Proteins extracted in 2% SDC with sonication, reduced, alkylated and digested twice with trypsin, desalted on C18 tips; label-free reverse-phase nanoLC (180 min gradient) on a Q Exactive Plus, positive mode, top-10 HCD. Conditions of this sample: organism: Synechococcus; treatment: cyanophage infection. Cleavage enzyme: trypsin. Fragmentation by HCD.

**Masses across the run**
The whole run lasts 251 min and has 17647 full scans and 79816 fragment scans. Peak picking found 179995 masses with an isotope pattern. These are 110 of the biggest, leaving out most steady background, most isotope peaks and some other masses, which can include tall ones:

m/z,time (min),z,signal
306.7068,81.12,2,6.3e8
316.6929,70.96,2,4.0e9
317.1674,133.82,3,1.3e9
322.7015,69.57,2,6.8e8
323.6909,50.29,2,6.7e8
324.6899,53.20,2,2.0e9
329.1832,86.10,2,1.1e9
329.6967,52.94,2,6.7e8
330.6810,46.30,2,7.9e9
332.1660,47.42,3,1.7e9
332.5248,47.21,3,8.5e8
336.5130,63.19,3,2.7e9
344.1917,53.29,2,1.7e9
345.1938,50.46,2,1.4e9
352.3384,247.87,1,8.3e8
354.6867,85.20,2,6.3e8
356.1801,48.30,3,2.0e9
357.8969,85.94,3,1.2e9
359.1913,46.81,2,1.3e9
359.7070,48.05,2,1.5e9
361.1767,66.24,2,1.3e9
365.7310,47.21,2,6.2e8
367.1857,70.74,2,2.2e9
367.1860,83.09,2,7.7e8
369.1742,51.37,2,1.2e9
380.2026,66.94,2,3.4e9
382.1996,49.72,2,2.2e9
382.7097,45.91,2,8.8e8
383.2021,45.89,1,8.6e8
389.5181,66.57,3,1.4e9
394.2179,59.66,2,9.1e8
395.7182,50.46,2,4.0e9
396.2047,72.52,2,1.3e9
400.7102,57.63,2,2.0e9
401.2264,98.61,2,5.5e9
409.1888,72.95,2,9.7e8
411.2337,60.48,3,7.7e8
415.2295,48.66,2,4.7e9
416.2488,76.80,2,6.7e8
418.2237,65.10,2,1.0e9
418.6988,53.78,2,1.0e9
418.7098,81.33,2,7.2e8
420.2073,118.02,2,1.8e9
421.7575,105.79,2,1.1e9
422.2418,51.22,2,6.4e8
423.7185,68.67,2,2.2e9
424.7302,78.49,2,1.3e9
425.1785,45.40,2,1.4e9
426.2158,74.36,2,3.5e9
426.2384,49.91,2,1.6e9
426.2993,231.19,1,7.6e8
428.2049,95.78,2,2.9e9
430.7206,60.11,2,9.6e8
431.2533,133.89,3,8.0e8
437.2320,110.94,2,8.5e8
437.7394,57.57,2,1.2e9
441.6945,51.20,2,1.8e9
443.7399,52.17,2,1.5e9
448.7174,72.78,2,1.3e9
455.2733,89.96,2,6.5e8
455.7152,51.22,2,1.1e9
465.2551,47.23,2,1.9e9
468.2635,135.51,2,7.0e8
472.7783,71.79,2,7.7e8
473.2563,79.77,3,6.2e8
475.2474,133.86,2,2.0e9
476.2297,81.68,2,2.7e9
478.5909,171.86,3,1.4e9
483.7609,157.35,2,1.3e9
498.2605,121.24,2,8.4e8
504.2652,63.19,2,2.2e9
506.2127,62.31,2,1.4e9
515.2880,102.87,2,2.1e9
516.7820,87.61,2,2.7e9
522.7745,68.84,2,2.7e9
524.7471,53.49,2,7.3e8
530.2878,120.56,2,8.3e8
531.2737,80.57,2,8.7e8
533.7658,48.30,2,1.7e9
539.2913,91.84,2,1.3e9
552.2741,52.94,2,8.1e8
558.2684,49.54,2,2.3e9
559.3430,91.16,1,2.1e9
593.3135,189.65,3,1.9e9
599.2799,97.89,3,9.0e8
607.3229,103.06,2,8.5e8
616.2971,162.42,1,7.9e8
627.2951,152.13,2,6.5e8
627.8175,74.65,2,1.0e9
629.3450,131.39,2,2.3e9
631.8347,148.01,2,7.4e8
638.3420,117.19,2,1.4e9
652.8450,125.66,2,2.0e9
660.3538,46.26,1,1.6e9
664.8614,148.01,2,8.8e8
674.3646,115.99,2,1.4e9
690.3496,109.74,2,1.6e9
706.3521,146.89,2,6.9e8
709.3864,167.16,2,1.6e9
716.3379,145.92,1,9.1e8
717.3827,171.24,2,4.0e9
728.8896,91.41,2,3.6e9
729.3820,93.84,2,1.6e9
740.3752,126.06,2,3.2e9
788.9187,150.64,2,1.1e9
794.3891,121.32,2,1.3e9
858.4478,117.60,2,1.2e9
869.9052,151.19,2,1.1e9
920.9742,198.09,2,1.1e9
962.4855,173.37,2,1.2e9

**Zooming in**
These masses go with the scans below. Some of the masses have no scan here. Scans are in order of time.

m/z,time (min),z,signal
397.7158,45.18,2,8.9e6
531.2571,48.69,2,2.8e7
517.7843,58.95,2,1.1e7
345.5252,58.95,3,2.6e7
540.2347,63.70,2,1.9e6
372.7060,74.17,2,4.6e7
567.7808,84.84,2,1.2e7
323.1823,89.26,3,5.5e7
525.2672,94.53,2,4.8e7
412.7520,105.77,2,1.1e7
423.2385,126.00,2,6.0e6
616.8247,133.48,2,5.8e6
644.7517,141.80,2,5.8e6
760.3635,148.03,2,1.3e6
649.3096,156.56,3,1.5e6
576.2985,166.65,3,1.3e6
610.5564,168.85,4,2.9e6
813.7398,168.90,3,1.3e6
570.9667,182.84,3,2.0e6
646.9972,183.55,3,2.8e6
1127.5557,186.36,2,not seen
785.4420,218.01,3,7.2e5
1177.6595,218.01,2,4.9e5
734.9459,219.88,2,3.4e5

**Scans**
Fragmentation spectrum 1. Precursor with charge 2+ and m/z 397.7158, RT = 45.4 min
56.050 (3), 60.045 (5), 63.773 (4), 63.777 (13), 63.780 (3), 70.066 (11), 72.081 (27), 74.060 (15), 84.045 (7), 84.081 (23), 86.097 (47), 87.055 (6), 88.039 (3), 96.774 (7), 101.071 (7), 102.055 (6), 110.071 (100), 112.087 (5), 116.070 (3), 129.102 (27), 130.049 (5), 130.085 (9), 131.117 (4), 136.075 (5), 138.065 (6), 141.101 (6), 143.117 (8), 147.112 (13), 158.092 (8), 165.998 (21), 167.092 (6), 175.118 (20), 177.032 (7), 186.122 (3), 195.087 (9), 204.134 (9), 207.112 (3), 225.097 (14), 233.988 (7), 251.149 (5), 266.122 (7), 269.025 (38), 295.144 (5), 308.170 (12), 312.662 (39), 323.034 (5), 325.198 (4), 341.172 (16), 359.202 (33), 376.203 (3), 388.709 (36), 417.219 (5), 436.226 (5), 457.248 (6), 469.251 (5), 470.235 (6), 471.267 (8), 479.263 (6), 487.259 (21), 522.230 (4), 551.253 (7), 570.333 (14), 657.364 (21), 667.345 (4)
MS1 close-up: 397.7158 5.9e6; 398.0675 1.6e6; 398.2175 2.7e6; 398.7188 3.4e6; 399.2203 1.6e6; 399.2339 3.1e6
Fragment assignments:
- 175.118: y1
- 359.202: y3
- 487.259: y4
- 312.662: y5(2+)
- 341.172: y6(2+)
- 308.170: b3
- 436.226: b4
- 158.092: y1-17
- 469.251: y4-18
- 470.235: y4-17
- 143.117: a2
- 388.709: precursor-18(2+)
- 167.092: int. GH-28
- 195.087: int. GH
- 266.122: int. HQ
- 60.045: imm S
- 70.066: imm P
- 84.045: imm Q-17
- 86.097: imm L/I
- 101.071: imm Q
- 110.071: imm H
- 112.087: imm R-17
Peptide call: LGHQPSR
Confidence: very high
Close rivals: none in contention

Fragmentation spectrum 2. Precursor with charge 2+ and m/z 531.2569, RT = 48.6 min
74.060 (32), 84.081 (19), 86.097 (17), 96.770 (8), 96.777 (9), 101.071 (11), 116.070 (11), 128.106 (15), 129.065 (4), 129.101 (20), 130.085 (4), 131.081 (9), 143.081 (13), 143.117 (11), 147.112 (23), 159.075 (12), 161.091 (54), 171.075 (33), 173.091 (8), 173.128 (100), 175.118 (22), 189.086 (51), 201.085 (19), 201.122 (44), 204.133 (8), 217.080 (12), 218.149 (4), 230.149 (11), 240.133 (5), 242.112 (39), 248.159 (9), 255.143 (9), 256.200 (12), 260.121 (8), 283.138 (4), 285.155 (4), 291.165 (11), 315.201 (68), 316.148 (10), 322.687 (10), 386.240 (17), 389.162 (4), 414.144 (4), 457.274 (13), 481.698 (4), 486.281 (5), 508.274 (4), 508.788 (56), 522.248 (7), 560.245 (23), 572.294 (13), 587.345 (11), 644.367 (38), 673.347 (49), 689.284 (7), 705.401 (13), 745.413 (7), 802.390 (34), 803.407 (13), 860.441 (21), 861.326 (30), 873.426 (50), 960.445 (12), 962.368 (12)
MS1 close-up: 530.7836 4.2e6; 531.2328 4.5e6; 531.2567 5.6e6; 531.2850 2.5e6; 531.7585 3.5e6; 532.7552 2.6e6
Fragment assignments:
- 147.112: y1
- 218.149: y2
- 315.201: y3
- 386.240: y4
- 457.274: y5
- 572.294: y6
- 673.347: y7
- 802.390: y8
- 873.426: y9
- 189.086: b2
- 260.121: b3
- 389.162: b4
- 129.101: y1-18
- 130.085: y1-17
- 201.122: y2-17
- 171.075: b2-18
- 242.112: b3-18
- 74.060: a1
- 161.091: a2
- 522.248: precursor-18(2+)
- 131.081: int. SA-28
- 143.081: int. AA
- 159.075: int. SA
- 173.091: int. AE-28
- 201.085: int. AE
- 217.080: int. TD
- 240.133: int. AAP
- 84.081: imm K-17
Peptide call: TSAETDAAPAK
Confidence: very high
Close rivals: none in contention

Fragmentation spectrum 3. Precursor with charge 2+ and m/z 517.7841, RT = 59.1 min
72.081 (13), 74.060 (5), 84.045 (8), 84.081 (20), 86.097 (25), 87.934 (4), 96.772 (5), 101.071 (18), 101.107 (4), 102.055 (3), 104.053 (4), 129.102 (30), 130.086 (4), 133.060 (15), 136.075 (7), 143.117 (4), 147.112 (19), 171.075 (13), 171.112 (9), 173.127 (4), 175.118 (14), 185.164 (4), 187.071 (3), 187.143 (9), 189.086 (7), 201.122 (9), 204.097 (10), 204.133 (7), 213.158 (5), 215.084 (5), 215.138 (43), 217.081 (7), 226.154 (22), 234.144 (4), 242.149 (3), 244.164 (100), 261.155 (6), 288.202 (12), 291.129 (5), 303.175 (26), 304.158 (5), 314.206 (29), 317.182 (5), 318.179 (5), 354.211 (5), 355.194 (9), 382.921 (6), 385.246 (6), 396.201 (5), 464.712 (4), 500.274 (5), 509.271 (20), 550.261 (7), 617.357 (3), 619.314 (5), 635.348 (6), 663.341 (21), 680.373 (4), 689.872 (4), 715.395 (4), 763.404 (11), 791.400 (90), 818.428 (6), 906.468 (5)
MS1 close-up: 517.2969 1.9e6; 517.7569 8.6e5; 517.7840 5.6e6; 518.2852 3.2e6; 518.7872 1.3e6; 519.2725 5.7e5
Fragment assignments:
- 147.112: y1
- 244.164: y2
- 715.395: y6
- 550.261: b4
- 663.341: b5
- 791.400: b6
- 396.201: b6(2+)
- 129.102: y1-18
- 130.086: y1-17
- 226.154: y2-18
- 354.211: y3-18
- 355.194: y3-17
- 635.348: a5
- 763.404: a6
- 509.271: precursor-17(2+)
- 74.060: imm T
- 84.045: imm E-18
- 84.081: imm K-17
- 86.097: imm L/I
- 101.071: imm Q
- 101.107: imm K
- 102.055: imm E
- 136.075: imm Y
Peptide call: YRETIQPK
Confidence: very high
Close rivals: none in contention

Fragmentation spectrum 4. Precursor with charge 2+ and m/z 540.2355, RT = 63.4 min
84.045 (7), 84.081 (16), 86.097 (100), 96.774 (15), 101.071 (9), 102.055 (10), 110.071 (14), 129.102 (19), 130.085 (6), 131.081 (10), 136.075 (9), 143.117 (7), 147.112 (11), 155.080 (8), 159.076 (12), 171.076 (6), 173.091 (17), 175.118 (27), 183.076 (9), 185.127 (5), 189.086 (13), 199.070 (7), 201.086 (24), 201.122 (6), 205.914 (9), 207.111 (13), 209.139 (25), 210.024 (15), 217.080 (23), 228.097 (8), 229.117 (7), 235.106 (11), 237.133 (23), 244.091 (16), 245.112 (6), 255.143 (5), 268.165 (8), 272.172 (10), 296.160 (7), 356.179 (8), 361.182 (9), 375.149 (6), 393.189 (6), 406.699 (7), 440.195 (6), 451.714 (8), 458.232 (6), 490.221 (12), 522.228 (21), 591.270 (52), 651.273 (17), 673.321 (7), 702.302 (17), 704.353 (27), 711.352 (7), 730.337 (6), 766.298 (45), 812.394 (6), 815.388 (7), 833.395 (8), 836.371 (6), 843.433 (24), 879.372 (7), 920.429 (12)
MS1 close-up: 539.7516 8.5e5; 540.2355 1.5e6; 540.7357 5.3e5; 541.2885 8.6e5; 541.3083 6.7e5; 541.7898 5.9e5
Fragment assignments:
- 175.118: y1
- 393.189: y3
- 522.228: y4
- 651.273: y5
- 766.298: y6
- 440.195: y7(2+)
- 201.086: b2
- 458.232: y4-64
- 702.302: y6-64
- 815.388: y7-64
- 183.076: b2-18
- 296.160: b3-18
- 102.055: a1
- 173.091: a2
- 84.045: imm E-18
- 86.097: imm L/I
Peptide call: EAIDEEM(+15.99)AR
Confidence: very high
Close rivals: none in contention

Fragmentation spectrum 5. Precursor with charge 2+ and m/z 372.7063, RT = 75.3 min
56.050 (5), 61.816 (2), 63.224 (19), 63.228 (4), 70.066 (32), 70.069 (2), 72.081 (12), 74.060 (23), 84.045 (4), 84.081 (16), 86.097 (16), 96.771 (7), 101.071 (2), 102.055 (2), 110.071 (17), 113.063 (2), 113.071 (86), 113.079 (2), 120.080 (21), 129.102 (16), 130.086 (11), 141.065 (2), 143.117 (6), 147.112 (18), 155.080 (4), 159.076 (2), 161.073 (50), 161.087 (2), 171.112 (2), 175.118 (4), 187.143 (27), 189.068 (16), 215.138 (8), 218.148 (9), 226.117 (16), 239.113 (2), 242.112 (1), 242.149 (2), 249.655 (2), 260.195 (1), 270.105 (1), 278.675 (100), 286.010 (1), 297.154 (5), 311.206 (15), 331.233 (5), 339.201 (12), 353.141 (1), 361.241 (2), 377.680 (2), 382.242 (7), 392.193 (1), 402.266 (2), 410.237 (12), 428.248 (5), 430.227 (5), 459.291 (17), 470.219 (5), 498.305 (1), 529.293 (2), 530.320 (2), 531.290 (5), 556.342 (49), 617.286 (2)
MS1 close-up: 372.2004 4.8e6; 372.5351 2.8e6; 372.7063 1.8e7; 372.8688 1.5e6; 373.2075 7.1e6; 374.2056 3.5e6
Fragment assignments:
- 147.112: y1
- 218.148: y2
- 331.233: y3
- 402.266: y4
- 459.291: y5
- 556.342: y6
- 278.675: y6(2+)
- 189.068: b2
- 129.102: y1-18
- 130.086: y1-17
- 161.073: a2
- 155.080: int. PG
- 226.117: int. PGA
- 242.149: int. GAI
- 339.201: int. PGAI
- 410.237: int. PGAIA
- 70.066: imm P
- 84.081: imm K-17
- 86.097: imm L/I
Peptide call: GMPGAIAK
Confidence: very high
Close rivals: none in contention

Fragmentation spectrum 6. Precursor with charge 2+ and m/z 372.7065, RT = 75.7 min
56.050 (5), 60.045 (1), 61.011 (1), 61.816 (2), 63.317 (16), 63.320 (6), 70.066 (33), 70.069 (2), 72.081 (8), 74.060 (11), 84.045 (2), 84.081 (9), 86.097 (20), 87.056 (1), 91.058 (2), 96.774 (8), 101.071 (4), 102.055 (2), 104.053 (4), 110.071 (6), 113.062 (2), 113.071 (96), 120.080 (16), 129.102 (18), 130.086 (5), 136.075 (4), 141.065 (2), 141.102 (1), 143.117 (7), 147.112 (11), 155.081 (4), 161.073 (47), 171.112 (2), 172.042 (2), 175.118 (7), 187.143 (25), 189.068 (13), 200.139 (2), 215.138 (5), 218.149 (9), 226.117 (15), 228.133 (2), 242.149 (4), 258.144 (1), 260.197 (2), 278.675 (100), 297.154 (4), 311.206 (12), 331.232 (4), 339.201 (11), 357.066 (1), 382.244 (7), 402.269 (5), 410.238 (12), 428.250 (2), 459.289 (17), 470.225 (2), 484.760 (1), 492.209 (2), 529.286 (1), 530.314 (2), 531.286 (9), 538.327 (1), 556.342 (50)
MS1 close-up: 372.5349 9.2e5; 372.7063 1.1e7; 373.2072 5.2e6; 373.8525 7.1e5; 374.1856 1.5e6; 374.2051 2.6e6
Same precursor as scan 5 and at about the same time. Recurring here: that scan's b2, y1, y2, y3, y4, y5, y6 and y6(2+).
Fragment assignments:
- 147.112: y1
- 218.149: y2
- 331.232: y3
- 402.269: y4
- 459.289: y5
- 556.342: y6
- 278.675: y6(2+)
- 189.068: b2
- 129.102: y1-18
- 130.086: y1-17
- 200.139: y2-18
- 161.073: a2
- 155.081: int. PG
- 226.117: int. PGA
- 242.149: int. GAI
- 339.201: int. PGAI
- 410.238: int. PGAIA
- 70.066: imm P
- 84.081: imm K-17
- 86.097: imm L/I
- 104.053: imm M
Peptide call: GMPGAIAK
Confidence: very high
Close rivals: none in contention

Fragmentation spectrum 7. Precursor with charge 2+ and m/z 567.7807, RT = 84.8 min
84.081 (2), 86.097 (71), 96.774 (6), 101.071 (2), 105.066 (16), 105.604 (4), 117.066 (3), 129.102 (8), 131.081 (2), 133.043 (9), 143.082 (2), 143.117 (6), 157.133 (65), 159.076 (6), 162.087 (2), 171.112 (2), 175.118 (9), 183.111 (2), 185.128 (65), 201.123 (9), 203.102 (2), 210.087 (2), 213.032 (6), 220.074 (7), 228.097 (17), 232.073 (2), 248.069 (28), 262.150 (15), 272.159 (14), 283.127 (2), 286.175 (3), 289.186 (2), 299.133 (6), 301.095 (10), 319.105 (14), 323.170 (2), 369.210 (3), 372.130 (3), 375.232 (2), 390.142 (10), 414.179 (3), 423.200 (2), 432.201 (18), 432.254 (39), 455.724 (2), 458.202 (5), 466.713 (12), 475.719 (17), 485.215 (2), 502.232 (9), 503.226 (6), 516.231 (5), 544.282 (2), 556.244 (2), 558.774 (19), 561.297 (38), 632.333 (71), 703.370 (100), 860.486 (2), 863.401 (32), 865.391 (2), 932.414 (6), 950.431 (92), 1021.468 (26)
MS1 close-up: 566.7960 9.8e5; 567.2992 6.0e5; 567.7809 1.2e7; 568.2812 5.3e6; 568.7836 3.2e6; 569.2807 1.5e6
Fragment assignments:
- 175.118: y1
- 262.150: y2
- 375.232: y3
- 432.254: y4
- 561.297: y5
- 632.333: y6
- 703.370: y7
- 863.401: y8
- 432.201: y8(2+)
- 950.431: y9
- 475.719: y9(2+)
- 1021.468: y10
- 185.128: b2
- 272.159: b3
- 503.226: b5
- 423.200: y8-18(2+)
- 932.414: y9-18
- 466.713: y9-18(2+)
- 502.232: y10-18(2+)
- 414.179: b4-18
- 485.215: b5-18
- 157.133: a2
- 558.774: precursor-18(2+)
- 131.081: int. AS-28
- 143.082: int. AA
- 143.117: int. GL-28
- 159.076: int. AS
- 171.112: int. GL
- 183.111: int. LS-18
- 201.123: int. LS
- 220.074: int. SC(+57.02)-28
- 232.073: int. C(+57.02)A
- 248.069: int. SC(+57.02)
- 301.095: int. ASC(+57.02)-18
- 319.105: int. ASC(+57.02)
- 390.142: int. ASC(+57.02)A
- 86.097: imm L/I
- 133.043: imm C(cam)
Peptide call: LASC(+57.02)AAEGLSR
Confidence: very high
Close rivals: none in contention

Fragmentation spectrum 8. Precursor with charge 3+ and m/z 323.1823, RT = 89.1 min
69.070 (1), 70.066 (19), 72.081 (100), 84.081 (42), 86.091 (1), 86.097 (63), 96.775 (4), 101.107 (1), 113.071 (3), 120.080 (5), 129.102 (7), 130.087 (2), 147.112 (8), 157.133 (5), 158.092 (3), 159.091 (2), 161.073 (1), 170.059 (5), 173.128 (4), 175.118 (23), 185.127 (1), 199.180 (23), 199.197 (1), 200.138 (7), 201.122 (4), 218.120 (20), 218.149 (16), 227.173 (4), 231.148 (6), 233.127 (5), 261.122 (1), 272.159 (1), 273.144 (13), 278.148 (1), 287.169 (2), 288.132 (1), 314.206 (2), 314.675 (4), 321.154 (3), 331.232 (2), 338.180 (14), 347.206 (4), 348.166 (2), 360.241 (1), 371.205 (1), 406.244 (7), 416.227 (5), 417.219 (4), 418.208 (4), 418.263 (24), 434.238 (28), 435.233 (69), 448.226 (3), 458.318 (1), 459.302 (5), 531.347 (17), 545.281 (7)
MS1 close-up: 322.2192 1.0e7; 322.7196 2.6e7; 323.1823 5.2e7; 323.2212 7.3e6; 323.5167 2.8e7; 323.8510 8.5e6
Fragment assignments:
- 175.118: y1
- 338.180: y2
- 435.233: y3
- 218.120: y3(2+)
- 200.138: b2
- 287.169: b3
- 434.238: b4
- 158.092: y1-17
- 321.154: y2-17
- 417.219: y3-18
- 418.208: y3-17
- 416.227: b4-18
- 101.107: a1
- 406.244: a4
- 233.127: int. PY-28
- 261.122: int. PY
- 70.066: imm P
- 72.081: imm V
- 84.081: imm K-17
- 120.080: imm F
Peptide call: KASFVPYR
Confidence: very high
Close rivals: none in contention

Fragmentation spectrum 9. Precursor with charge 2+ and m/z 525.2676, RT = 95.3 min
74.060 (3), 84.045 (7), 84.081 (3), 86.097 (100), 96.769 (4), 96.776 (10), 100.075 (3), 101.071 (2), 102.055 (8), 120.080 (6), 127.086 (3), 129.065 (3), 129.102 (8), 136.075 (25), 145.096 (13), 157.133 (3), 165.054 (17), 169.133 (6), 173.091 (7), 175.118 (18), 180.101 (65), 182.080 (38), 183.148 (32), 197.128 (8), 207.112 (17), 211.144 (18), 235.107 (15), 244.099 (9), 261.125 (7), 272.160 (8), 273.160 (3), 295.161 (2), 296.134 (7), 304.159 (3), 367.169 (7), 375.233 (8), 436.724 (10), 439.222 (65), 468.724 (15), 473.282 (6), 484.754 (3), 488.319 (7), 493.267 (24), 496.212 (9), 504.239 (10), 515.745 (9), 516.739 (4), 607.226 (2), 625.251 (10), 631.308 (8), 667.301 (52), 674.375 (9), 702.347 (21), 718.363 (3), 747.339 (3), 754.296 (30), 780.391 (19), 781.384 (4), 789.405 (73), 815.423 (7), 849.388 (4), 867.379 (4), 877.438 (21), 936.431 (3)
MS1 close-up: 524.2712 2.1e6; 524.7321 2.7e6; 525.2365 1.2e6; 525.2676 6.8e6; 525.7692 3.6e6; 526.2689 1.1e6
Fragment assignments:
- 175.118: y1
- 304.159: y2
- 504.239: y4
- 667.301: y5
- 780.391: y6
- 877.438: y7
- 439.222: y7(2+)
- 173.091: b2
- 145.096: a2
- 74.060: imm T
- 84.045: imm E-18
- 86.097: imm L/I
- 102.055: imm E
- 136.075: imm Y
Peptide call: ATPLYEAER
Confidence: very high
Close rivals: none in contention

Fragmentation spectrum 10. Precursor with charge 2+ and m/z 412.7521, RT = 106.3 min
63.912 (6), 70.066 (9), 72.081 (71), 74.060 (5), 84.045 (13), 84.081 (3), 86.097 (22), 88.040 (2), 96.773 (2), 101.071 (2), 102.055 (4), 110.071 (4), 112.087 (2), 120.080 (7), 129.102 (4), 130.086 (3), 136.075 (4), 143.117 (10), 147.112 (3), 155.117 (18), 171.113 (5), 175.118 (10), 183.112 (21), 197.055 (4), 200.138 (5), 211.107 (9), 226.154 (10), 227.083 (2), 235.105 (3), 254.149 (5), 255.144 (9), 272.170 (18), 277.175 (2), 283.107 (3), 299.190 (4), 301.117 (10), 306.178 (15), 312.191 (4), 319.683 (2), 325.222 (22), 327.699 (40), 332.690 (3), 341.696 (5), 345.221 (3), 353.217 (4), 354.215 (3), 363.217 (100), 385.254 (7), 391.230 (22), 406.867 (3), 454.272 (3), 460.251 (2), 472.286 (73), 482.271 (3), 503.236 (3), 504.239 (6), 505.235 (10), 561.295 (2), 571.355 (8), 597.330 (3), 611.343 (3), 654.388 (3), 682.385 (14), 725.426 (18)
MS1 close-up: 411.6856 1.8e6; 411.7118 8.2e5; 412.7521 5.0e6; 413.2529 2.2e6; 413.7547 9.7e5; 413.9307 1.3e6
Fragment assignments: no ion series assigned
Peptide call: no peptide assigned

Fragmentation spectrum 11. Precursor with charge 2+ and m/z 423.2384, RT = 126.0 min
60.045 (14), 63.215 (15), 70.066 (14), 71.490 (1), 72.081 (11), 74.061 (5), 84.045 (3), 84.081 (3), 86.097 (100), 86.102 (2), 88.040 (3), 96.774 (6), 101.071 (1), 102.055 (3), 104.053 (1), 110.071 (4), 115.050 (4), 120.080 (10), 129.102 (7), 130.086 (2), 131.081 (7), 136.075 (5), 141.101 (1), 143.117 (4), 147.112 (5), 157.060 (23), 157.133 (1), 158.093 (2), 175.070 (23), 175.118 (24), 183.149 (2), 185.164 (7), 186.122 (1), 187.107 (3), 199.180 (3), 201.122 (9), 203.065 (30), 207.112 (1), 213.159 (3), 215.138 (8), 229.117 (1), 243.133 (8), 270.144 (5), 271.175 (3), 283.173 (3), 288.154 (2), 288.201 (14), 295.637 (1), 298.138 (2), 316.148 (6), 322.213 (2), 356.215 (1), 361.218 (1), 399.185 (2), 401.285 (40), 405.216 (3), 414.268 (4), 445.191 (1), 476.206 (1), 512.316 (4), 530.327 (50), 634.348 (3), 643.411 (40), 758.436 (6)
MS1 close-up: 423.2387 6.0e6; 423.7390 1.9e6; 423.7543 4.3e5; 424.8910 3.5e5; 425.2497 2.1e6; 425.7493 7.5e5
Fragment assignments:
- 175.118: y1
- 288.201: y2
- 401.285: y3
- 530.327: y4
- 643.411: y5
- 758.436: y6
- 203.065: b2
- 316.148: b3
- 445.191: b4
- 158.093: y1-17
- 271.175: y2-17
- 512.316: y4-18
- 298.138: b3-18
- 60.045: a1
- 175.070: a2
- 288.154: a3
- 201.122: int. DL-28
- 215.138: int. LE-28
- 229.117: int. DL
- 243.133: int. LE
- 356.215: int. LEL
- 84.045: imm E-18
- 86.097: imm L/I
- 88.040: imm D
- 102.055: imm E
Peptide call: SDLELIR
Confidence: very high
Close rivals: none in contention

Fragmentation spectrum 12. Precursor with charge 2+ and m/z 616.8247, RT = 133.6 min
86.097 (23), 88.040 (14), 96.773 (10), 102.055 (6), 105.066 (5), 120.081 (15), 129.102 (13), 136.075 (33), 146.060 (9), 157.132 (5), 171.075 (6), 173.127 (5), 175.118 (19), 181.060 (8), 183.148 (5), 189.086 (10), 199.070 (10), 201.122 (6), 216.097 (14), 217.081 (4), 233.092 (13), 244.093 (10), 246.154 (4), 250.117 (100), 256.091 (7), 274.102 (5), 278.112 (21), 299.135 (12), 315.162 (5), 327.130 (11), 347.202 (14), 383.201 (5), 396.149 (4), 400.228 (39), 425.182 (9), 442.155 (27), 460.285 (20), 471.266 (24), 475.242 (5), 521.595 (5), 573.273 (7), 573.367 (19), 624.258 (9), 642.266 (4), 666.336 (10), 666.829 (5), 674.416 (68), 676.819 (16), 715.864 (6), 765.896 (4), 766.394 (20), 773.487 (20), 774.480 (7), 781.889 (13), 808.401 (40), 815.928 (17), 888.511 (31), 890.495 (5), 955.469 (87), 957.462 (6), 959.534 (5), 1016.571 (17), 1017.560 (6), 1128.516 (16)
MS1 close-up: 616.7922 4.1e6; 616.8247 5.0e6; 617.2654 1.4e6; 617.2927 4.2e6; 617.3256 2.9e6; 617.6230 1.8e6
Fragment assignments:
- 175.118: y1
- 246.154: y2
- 347.202: y3
- 460.285: y4
- 573.367: y5
- 674.416: y6
- 773.487: y7
- 888.511: y8
- 1016.571: y10
- 217.081: b2
- 274.102: b3
- 471.266: y9-18(2+)
- 199.070: b2-18
- 256.091: b3-18
- 327.130: b4-18
- 442.155: b5-18
- 642.266: b7-18
- 102.055: a1
- 189.086: a2
- 216.097: int. SGA
- 244.093: int. GAD
- 86.097: imm L/I
- 88.040: imm D
Peptide call: ESGADVTLLTAR
Confidence: very high
Close rivals: none in contention

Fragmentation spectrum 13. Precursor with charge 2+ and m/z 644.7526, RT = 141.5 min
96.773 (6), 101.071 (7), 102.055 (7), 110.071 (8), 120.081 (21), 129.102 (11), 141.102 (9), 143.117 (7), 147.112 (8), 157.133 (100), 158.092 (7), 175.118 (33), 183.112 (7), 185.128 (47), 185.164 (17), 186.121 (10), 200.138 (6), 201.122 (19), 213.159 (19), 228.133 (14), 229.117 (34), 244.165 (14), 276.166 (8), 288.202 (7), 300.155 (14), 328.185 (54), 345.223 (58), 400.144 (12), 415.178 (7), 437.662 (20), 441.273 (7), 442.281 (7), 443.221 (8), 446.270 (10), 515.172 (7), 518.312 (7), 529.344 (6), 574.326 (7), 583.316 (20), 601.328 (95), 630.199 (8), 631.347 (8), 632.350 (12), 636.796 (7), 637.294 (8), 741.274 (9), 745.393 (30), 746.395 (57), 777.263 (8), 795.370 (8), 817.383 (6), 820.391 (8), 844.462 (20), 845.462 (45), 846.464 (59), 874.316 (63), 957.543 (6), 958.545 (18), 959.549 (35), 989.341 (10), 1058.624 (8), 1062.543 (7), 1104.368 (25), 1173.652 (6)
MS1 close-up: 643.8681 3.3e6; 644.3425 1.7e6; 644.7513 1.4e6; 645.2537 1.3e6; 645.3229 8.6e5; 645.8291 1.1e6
Fragment assignments:
- 400.144: y3
- 515.172: y4
- 630.199: y5
- 777.263: y6
- 874.316: y7
- 437.662: y7(2+)
- 989.341: y8
- 1104.368: y9
- 185.128: b2
- 300.155: b3
- 415.178: b4
- 157.133: a2
- 102.055: imm E
- 110.071: imm H
- 120.081: imm F
Peptide call: ALDDPFDDHED
Confidence: very high
Close rivals: none in contention

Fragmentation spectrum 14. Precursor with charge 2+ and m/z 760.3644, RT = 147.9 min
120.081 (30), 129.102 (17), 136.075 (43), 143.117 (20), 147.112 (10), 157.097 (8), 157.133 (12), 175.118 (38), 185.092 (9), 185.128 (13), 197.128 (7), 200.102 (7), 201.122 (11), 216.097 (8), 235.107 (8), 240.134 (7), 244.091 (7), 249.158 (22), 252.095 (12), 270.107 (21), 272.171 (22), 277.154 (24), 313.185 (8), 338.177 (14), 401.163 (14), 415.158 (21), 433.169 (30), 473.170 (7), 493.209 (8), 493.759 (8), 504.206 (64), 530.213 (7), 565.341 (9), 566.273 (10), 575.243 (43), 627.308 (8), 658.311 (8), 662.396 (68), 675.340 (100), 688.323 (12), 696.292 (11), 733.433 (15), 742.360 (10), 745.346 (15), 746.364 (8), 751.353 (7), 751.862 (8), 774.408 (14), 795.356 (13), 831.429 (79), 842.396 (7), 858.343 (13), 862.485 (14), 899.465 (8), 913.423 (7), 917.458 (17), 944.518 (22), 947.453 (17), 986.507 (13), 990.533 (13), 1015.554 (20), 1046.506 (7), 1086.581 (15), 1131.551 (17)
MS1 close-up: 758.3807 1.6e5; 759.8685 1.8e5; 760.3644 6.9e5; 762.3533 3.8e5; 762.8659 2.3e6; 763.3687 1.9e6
Fragment assignments:
- 175.118: y1
- 272.171: y2
- 565.341: y5
- 662.396: y6
- 733.433: y7
- 990.533: y9
- 185.092: b2
- 401.163: b4
- 530.213: b5
- 858.343: b8
- 157.097: a2
- 751.862: precursor-17(2+)
Peptide call: PSTDEQEAPPPVPR
Confidence: high
Close rivals: none in contention

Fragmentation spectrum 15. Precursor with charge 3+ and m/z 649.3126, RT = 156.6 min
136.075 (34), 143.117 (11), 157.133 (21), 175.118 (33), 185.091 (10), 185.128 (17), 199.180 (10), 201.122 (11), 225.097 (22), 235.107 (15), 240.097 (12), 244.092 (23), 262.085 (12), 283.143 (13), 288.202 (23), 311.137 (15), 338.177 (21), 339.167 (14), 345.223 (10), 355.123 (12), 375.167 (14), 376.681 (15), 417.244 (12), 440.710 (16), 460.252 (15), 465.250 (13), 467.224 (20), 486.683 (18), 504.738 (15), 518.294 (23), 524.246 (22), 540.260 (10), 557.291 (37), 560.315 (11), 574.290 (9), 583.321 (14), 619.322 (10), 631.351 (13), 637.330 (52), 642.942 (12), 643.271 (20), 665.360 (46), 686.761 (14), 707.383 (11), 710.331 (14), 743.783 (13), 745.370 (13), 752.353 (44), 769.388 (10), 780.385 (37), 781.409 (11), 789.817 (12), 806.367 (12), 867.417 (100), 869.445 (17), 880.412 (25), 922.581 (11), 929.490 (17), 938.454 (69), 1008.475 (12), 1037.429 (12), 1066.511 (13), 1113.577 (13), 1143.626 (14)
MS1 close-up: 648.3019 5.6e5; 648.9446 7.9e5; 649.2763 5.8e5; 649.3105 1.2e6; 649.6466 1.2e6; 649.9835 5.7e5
Fragment assignments:
- 175.118: y1
- 288.202: y2
- 417.244: y3
- 518.294: y4
- 665.360: y5
- 780.385: y6
- 867.417: y7
- 938.454: y8
- 1066.511: y9
- 225.097: b2
- 338.177: b3
- 467.224: b4
- 524.246: b5
- 637.330: b6
- 752.353: b7
- 376.681: b7(2+)
- 880.412: b8
- 440.710: b8(2+)
- 1008.475: b9
- 504.738: b9(2+)
- 540.260: b10(2+)
- 619.322: b6-18
- 244.092: int. DQ
Peptide call: SHLEGLDQQASDFTELR
Confidence: very high
Close rivals: none in contention

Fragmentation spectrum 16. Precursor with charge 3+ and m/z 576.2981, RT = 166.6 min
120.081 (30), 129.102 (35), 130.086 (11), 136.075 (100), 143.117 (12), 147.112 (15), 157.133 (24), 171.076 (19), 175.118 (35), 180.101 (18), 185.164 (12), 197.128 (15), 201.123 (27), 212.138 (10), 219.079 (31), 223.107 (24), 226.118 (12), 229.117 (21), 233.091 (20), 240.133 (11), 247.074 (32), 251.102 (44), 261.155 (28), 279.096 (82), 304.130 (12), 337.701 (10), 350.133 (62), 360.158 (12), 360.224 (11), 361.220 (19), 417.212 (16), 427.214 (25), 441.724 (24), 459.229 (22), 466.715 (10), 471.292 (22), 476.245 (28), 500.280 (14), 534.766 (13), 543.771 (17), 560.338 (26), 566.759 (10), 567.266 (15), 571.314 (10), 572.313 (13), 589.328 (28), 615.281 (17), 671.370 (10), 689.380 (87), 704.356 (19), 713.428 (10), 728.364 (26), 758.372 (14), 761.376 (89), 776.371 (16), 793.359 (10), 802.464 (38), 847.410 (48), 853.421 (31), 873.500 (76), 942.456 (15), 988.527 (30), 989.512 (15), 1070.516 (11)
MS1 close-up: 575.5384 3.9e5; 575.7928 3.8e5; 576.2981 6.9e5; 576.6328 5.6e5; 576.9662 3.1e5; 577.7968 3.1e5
Fragment assignments:
- 175.118: y1
- 361.220: y3
- 476.245: y4
- 589.328: y5
- 704.356: y6
- 761.376: y7
- 853.421: b7
- 427.214: b7(2+)
- 571.314: y5-18
Peptide call: LQHVLM(+15.99)DLGDLDSVR
Confidence: very high
Close rivals: none in contention

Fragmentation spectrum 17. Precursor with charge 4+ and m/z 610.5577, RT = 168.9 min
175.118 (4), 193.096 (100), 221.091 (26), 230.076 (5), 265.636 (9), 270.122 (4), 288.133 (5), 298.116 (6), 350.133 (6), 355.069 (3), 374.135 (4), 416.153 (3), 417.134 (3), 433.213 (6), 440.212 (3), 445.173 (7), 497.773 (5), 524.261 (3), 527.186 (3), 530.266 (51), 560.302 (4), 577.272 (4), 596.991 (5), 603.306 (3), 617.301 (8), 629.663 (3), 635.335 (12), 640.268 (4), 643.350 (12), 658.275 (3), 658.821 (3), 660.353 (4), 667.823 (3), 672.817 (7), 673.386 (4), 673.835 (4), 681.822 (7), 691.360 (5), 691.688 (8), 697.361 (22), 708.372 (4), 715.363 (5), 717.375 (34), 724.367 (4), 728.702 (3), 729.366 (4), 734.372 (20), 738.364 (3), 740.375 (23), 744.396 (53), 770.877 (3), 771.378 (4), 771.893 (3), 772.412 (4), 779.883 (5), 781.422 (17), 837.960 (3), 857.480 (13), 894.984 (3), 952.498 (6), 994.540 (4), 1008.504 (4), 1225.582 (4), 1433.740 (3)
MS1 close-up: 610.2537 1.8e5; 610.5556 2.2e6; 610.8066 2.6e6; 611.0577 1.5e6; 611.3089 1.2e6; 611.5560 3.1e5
Fragment assignments:
- 175.118: y1
- 433.213: y4
- 530.266: y5
- 265.636: y5(2+)
- 643.350: y6
- 744.396: y7
- 857.480: y8
- 994.540: y9
- 497.773: y9(2+)
- 1433.740: y13
- 717.375: y13(2+)
- 781.422: y14(2+)
- 837.960: y15(2+)
- 894.984: y16(2+)
- 596.991: y16(3+)
- 952.498: y17(2+)
- 635.335: y17(3+)
- 697.361: y18(3+)
- 740.375: y19(3+)
- 221.091: b2
- 350.133: b3
- 708.372: y13-18(2+)
- 772.412: y14-18(2+)
- 193.096: a2
- 230.076: int. DN
- 416.153: int. WDN
- 440.212: int. PQVD
- 577.272: int. PQVDH
Peptide call: GYEWDNIKPQVDHITLPSGNR
Confidence: very high
Close rivals: none in contention

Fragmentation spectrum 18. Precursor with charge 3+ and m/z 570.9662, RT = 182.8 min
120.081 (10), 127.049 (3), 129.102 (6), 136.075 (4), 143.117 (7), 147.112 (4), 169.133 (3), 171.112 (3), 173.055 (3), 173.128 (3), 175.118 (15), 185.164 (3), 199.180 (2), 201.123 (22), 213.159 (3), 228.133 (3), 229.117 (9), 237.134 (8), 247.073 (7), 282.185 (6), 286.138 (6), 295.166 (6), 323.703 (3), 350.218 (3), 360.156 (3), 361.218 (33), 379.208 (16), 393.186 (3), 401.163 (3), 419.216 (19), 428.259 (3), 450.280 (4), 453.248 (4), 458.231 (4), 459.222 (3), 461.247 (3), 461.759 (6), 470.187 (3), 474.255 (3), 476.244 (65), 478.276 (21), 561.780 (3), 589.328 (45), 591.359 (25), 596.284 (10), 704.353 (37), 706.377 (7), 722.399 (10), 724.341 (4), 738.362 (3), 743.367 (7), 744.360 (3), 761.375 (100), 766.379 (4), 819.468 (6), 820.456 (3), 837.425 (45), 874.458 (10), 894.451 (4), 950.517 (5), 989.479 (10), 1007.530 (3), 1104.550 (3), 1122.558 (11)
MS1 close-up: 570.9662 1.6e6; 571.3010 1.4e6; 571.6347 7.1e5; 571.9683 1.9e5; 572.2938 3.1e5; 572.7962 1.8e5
Against scan 16, this peptide measures about 16.00 Da lighter. Shared peaks include scan 16's y1, y3, y4, y5, y6 and y7. Moved by the same mass, divided by the ion's charge: scan 16's b7 to 837.425, b7(2+) to 419.216.
Fragment assignments:
- 175.118: y1
- 361.218: y3
- 476.244: y4
- 589.328: y5
- 295.166: y5(2+)
- 704.353: y6
- 761.375: y7
- 874.458: y8
- 989.479: y9
- 379.208: b3
- 478.276: b4
- 591.359: b5
- 722.399: b6
- 837.425: b7
- 419.216: b7(2+)
- 950.517: b8
- 1007.530: b9
- 1122.558: b10
- 561.780: b10(2+)
- 458.231: y4-18
- 459.222: y4-17
- 743.367: y7-18
- 461.247: b4-17
- 1104.550: b10-18
- 450.280: a4
- 143.117: int. LG-28
- 171.112: int. LG
- 173.055: int. GD
- 185.164: int. VL-28
- 201.123: int. DL-28
- 213.159: int. VL
- 229.117: int. DL
- 237.134: int. HV
- 247.073: int. MD
- 286.138: int. DLG
- 350.218: int. HVL
- 360.156: int. LMD
- 401.163: int. DLGD
Peptide call: LQHVLMDLGDLDSVR
Confidence: very high
Close rivals: none in contention

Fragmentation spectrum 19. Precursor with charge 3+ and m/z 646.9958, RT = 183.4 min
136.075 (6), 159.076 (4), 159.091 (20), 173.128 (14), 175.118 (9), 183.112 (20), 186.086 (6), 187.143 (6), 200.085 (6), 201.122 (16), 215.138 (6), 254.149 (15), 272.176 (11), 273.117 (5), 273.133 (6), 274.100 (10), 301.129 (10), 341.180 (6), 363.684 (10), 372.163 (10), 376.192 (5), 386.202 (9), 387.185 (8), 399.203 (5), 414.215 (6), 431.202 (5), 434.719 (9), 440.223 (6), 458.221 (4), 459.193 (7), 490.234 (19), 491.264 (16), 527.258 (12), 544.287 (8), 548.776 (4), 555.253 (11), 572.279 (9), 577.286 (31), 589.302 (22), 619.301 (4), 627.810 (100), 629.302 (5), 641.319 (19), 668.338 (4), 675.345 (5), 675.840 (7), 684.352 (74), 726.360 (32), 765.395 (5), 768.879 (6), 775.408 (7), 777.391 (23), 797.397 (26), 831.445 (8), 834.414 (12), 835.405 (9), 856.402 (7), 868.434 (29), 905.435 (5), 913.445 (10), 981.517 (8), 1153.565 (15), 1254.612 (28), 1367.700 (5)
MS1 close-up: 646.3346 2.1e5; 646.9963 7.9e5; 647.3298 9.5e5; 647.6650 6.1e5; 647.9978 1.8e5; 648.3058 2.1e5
Fragment assignments:
- 175.118: y1
- 376.192: y3
- 490.234: y4
- 589.302: y5
- 726.360: y6
- 363.684: y6(2+)
- 797.397: y7
- 399.203: y7(2+)
- 868.434: y8
- 434.719: y8(2+)
- 981.517: y9
- 491.264: y9(2+)
- 548.776: y10(2+)
- 1153.565: y11
- 577.286: y11(2+)
- 1254.612: y12
- 627.810: y12(2+)
- 1367.700: y13
- 684.352: y13(2+)
- 777.391: y14(2+)
- 834.414: y15(2+)
- 913.445: y17(2+)
- 201.122: b2
- 386.202: b4
- 572.279: b5
- 675.840: b13(2+)
- 619.301: y12-17(2+)
- 675.345: y13-18(2+)
- 768.879: y14-17(2+)
- 183.112: b2-18
- 254.149: b3-18
- 555.253: b5-17
- 668.338: b6-17
- 173.128: a2
- 544.287: a5
- 641.319: precursor-17(3+)
- 159.076: int. SA
- 186.086: int. AN
- 187.143: int. IT-28
- 215.138: int. IT
- 273.117: int. SAN
- 273.133: int. NW-28
- 274.100: int. TGD
- 301.129: int. NW
- 372.163: int. ANW
- 387.185: int. ITGD
- 414.215: int. NWI
- 459.193: int. SANW
- 159.091: imm W
Peptide call: LSANWITGDIAAHVNSNR
Confidence: very high
Close rivals: none in contention

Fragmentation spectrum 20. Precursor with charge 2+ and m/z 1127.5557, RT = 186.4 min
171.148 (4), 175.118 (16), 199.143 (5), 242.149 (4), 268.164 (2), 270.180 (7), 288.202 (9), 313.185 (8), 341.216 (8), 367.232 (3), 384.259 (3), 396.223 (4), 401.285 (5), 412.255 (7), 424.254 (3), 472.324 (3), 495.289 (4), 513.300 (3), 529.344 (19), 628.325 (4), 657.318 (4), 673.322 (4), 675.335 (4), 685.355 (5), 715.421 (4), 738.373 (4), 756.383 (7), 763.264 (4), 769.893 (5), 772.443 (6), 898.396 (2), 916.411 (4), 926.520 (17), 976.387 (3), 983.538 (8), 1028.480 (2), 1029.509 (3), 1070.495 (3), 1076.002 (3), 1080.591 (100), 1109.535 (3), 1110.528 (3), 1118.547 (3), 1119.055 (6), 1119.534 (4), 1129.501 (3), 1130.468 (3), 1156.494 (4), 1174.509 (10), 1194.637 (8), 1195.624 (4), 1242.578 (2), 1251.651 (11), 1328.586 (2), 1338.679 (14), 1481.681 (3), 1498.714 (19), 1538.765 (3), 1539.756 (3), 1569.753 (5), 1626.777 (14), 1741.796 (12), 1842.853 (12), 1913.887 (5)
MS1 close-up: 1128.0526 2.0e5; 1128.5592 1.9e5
Fragment assignments:
- 175.118: y1
- 288.202: y2
- 401.285: y3
- 472.324: y4
- 529.344: y5
- 715.421: y6
- 772.443: y7
- 926.520: y9
- 983.538: y10
- 1080.591: y11
- 1194.637: y12
- 1251.651: y13
- 1338.679: y14
- 1498.714: y15
- 1569.753: y16
- 1626.777: y17
- 1741.796: y18
- 1842.853: y19
- 1913.887: y20
- 1028.480: y22(2+)
- 199.143: b2
- 270.180: b3
- 341.216: b4
- 412.255: b5
- 513.300: b6
- 628.325: b7
- 685.355: b8
- 756.383: b9
- 916.411: b10
- 1174.509: b13
- 1328.586: b15
- 384.259: y3-17
- 1481.681: y15-17
- 495.289: b6-18
- 738.373: b9-18
- 898.396: b10-18
- 1156.494: b13-18
- 171.148: a2
- 1118.547: precursor-18(2+)
- 242.149: int. VAA
- 313.185: int. VAAA
- 1119.055: precursor-18(2+) 13C
Peptide call: VVAAATDGAC(+57.02)SGNPGPGGWGALLR
Confidence: very high
Close rivals: none in contention

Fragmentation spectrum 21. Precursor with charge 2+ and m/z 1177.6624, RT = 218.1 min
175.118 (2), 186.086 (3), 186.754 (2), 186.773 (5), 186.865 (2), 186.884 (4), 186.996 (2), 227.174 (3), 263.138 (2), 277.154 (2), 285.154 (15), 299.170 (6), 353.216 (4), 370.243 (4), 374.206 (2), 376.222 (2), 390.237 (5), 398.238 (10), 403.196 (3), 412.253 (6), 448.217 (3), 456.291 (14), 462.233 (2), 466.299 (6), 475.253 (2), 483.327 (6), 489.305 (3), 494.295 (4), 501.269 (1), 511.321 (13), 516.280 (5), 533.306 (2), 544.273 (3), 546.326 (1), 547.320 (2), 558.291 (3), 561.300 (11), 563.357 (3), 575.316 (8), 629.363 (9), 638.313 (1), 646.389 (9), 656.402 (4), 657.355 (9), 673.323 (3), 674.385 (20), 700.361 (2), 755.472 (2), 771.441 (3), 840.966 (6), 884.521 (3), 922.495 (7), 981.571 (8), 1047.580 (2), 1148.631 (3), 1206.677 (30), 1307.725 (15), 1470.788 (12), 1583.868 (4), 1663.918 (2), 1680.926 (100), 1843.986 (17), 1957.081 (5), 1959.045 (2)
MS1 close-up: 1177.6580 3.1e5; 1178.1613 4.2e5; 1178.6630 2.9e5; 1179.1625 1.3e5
Fragment assignments:
- 175.118: y1
- 456.291: y4
- 656.402: y6
- 755.472: y7
- 981.571: y9
- 1206.677: y11
- 1307.725: y12
- 1583.868: y14
- 1680.926: y15
- 840.966: y15(2+)
- 1843.986: y16
- 922.495: y16(2+)
- 1957.081: y17
- 285.154: b3
- 398.238: b4
- 511.321: b5
- 674.385: b6
- 771.441: b7
- 884.521: b8
- 1047.580: b9
- 1148.631: b10
- 1470.788: b13
- 494.295: b5-17
- 657.355: b6-17
- 370.243: a4
- 483.327: a5
- 646.389: a6
- 186.086: int. GQ
- 227.174: int. IL
- 277.154: int. LY
- 299.170: int. GQI
- 374.206: int. LYP
- 390.237: int. ILY
- 412.253: int. GQIL
- 475.253: int. PIYT
- 638.313: int. PQPEVS
- 700.361: int. PIYTPQ
Peptide call: VGQILYPIYTPQPEVSIPALR
Confidence: very high
Close rivals: none in contention

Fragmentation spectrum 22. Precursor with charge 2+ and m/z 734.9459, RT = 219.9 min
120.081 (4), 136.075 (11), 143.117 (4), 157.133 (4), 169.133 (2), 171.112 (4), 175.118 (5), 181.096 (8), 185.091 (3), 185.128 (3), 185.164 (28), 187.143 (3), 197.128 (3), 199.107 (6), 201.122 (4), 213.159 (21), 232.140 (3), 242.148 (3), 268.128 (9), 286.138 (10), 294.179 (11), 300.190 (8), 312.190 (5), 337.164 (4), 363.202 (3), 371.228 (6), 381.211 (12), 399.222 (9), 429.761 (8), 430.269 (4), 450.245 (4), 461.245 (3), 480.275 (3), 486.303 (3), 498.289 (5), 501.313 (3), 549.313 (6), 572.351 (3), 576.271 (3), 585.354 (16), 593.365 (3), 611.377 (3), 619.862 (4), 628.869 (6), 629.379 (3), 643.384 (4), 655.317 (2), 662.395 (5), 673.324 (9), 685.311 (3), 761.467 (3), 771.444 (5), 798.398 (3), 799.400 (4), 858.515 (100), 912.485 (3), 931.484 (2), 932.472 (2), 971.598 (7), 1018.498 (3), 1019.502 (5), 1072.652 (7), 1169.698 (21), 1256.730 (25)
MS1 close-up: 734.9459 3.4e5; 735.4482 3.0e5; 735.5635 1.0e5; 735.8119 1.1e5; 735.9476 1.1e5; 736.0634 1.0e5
Fragment assignments:
- 175.118: y1
- 232.140: y2
- 450.245: y4
- 549.313: y5
- 662.395: y6
- 761.467: y7
- 858.515: y8
- 429.761: y8(2+)
- 971.598: y9
- 486.303: y9(2+)
- 1072.652: y10
- 1169.698: y11
- 585.354: y11(2+)
- 1256.730: y12
- 628.869: y12(2+)
- 213.159: b2
- 300.190: b3
- 498.289: b5
- 611.377: b6
- 619.862: y12-18(2+)
- 480.275: b5-18
- 593.365: b6-18
- 185.164: a2
- 143.117: int. VA-28
- 169.133: int. PV-28
- 171.112: int. VA
- 181.096: int. PT-18
- 185.091: int. SP
- 197.128: int. PV
- 199.107: int. PT
- 201.122: int. IS
- 268.128: int. SPT-18
- 286.138: int. SPT
- 294.179: int. PTL-18
- 312.190: int. PTL
- 399.222: int. ISPT
- 120.081: imm F
Peptide call: VISPTLPVIVAFGR
Confidence: very high
Close rivals: none in contention

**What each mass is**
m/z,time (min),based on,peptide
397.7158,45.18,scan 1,LGHQPSR
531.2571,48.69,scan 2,TSAETDAAPAK
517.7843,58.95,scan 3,YRETIQPK
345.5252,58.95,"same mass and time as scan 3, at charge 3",YRETIQPK
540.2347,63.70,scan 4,EAIDEEM(+15.99)AR
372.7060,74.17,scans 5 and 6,GMPGAIAK
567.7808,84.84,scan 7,LASC(+57.02)AAEGLSR
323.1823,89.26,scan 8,KASFVPYR
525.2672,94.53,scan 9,ATPLYEAER
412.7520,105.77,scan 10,unknown
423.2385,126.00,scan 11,SDLELIR
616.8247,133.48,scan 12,ESGADVTLLTAR
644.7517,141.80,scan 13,ALDDPFDDHED
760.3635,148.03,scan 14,PSTDEQEAPPPVPR
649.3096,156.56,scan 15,SHLEGLDQQASDFTELR
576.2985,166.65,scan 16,LQHVLM(+15.99)DLGDLDSVR
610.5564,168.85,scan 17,GYEWDNIKPQVDHITLPSGNR
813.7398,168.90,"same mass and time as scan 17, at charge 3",GYEWDNIKPQVDHITLPSGNR
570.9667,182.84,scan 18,LQHVLMDLGDLDSVR
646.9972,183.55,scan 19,LSANWITGDIAAHVNSNR
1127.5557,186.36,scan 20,VVAAATDGAC(+57.02)SGNPGPGGWGALLR
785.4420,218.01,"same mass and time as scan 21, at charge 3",VGQILYPIYTPQPEVSIPALR
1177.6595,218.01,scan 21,VGQILYPIYTPQPEVSIPALR
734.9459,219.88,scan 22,VISPTLPVIVAFGR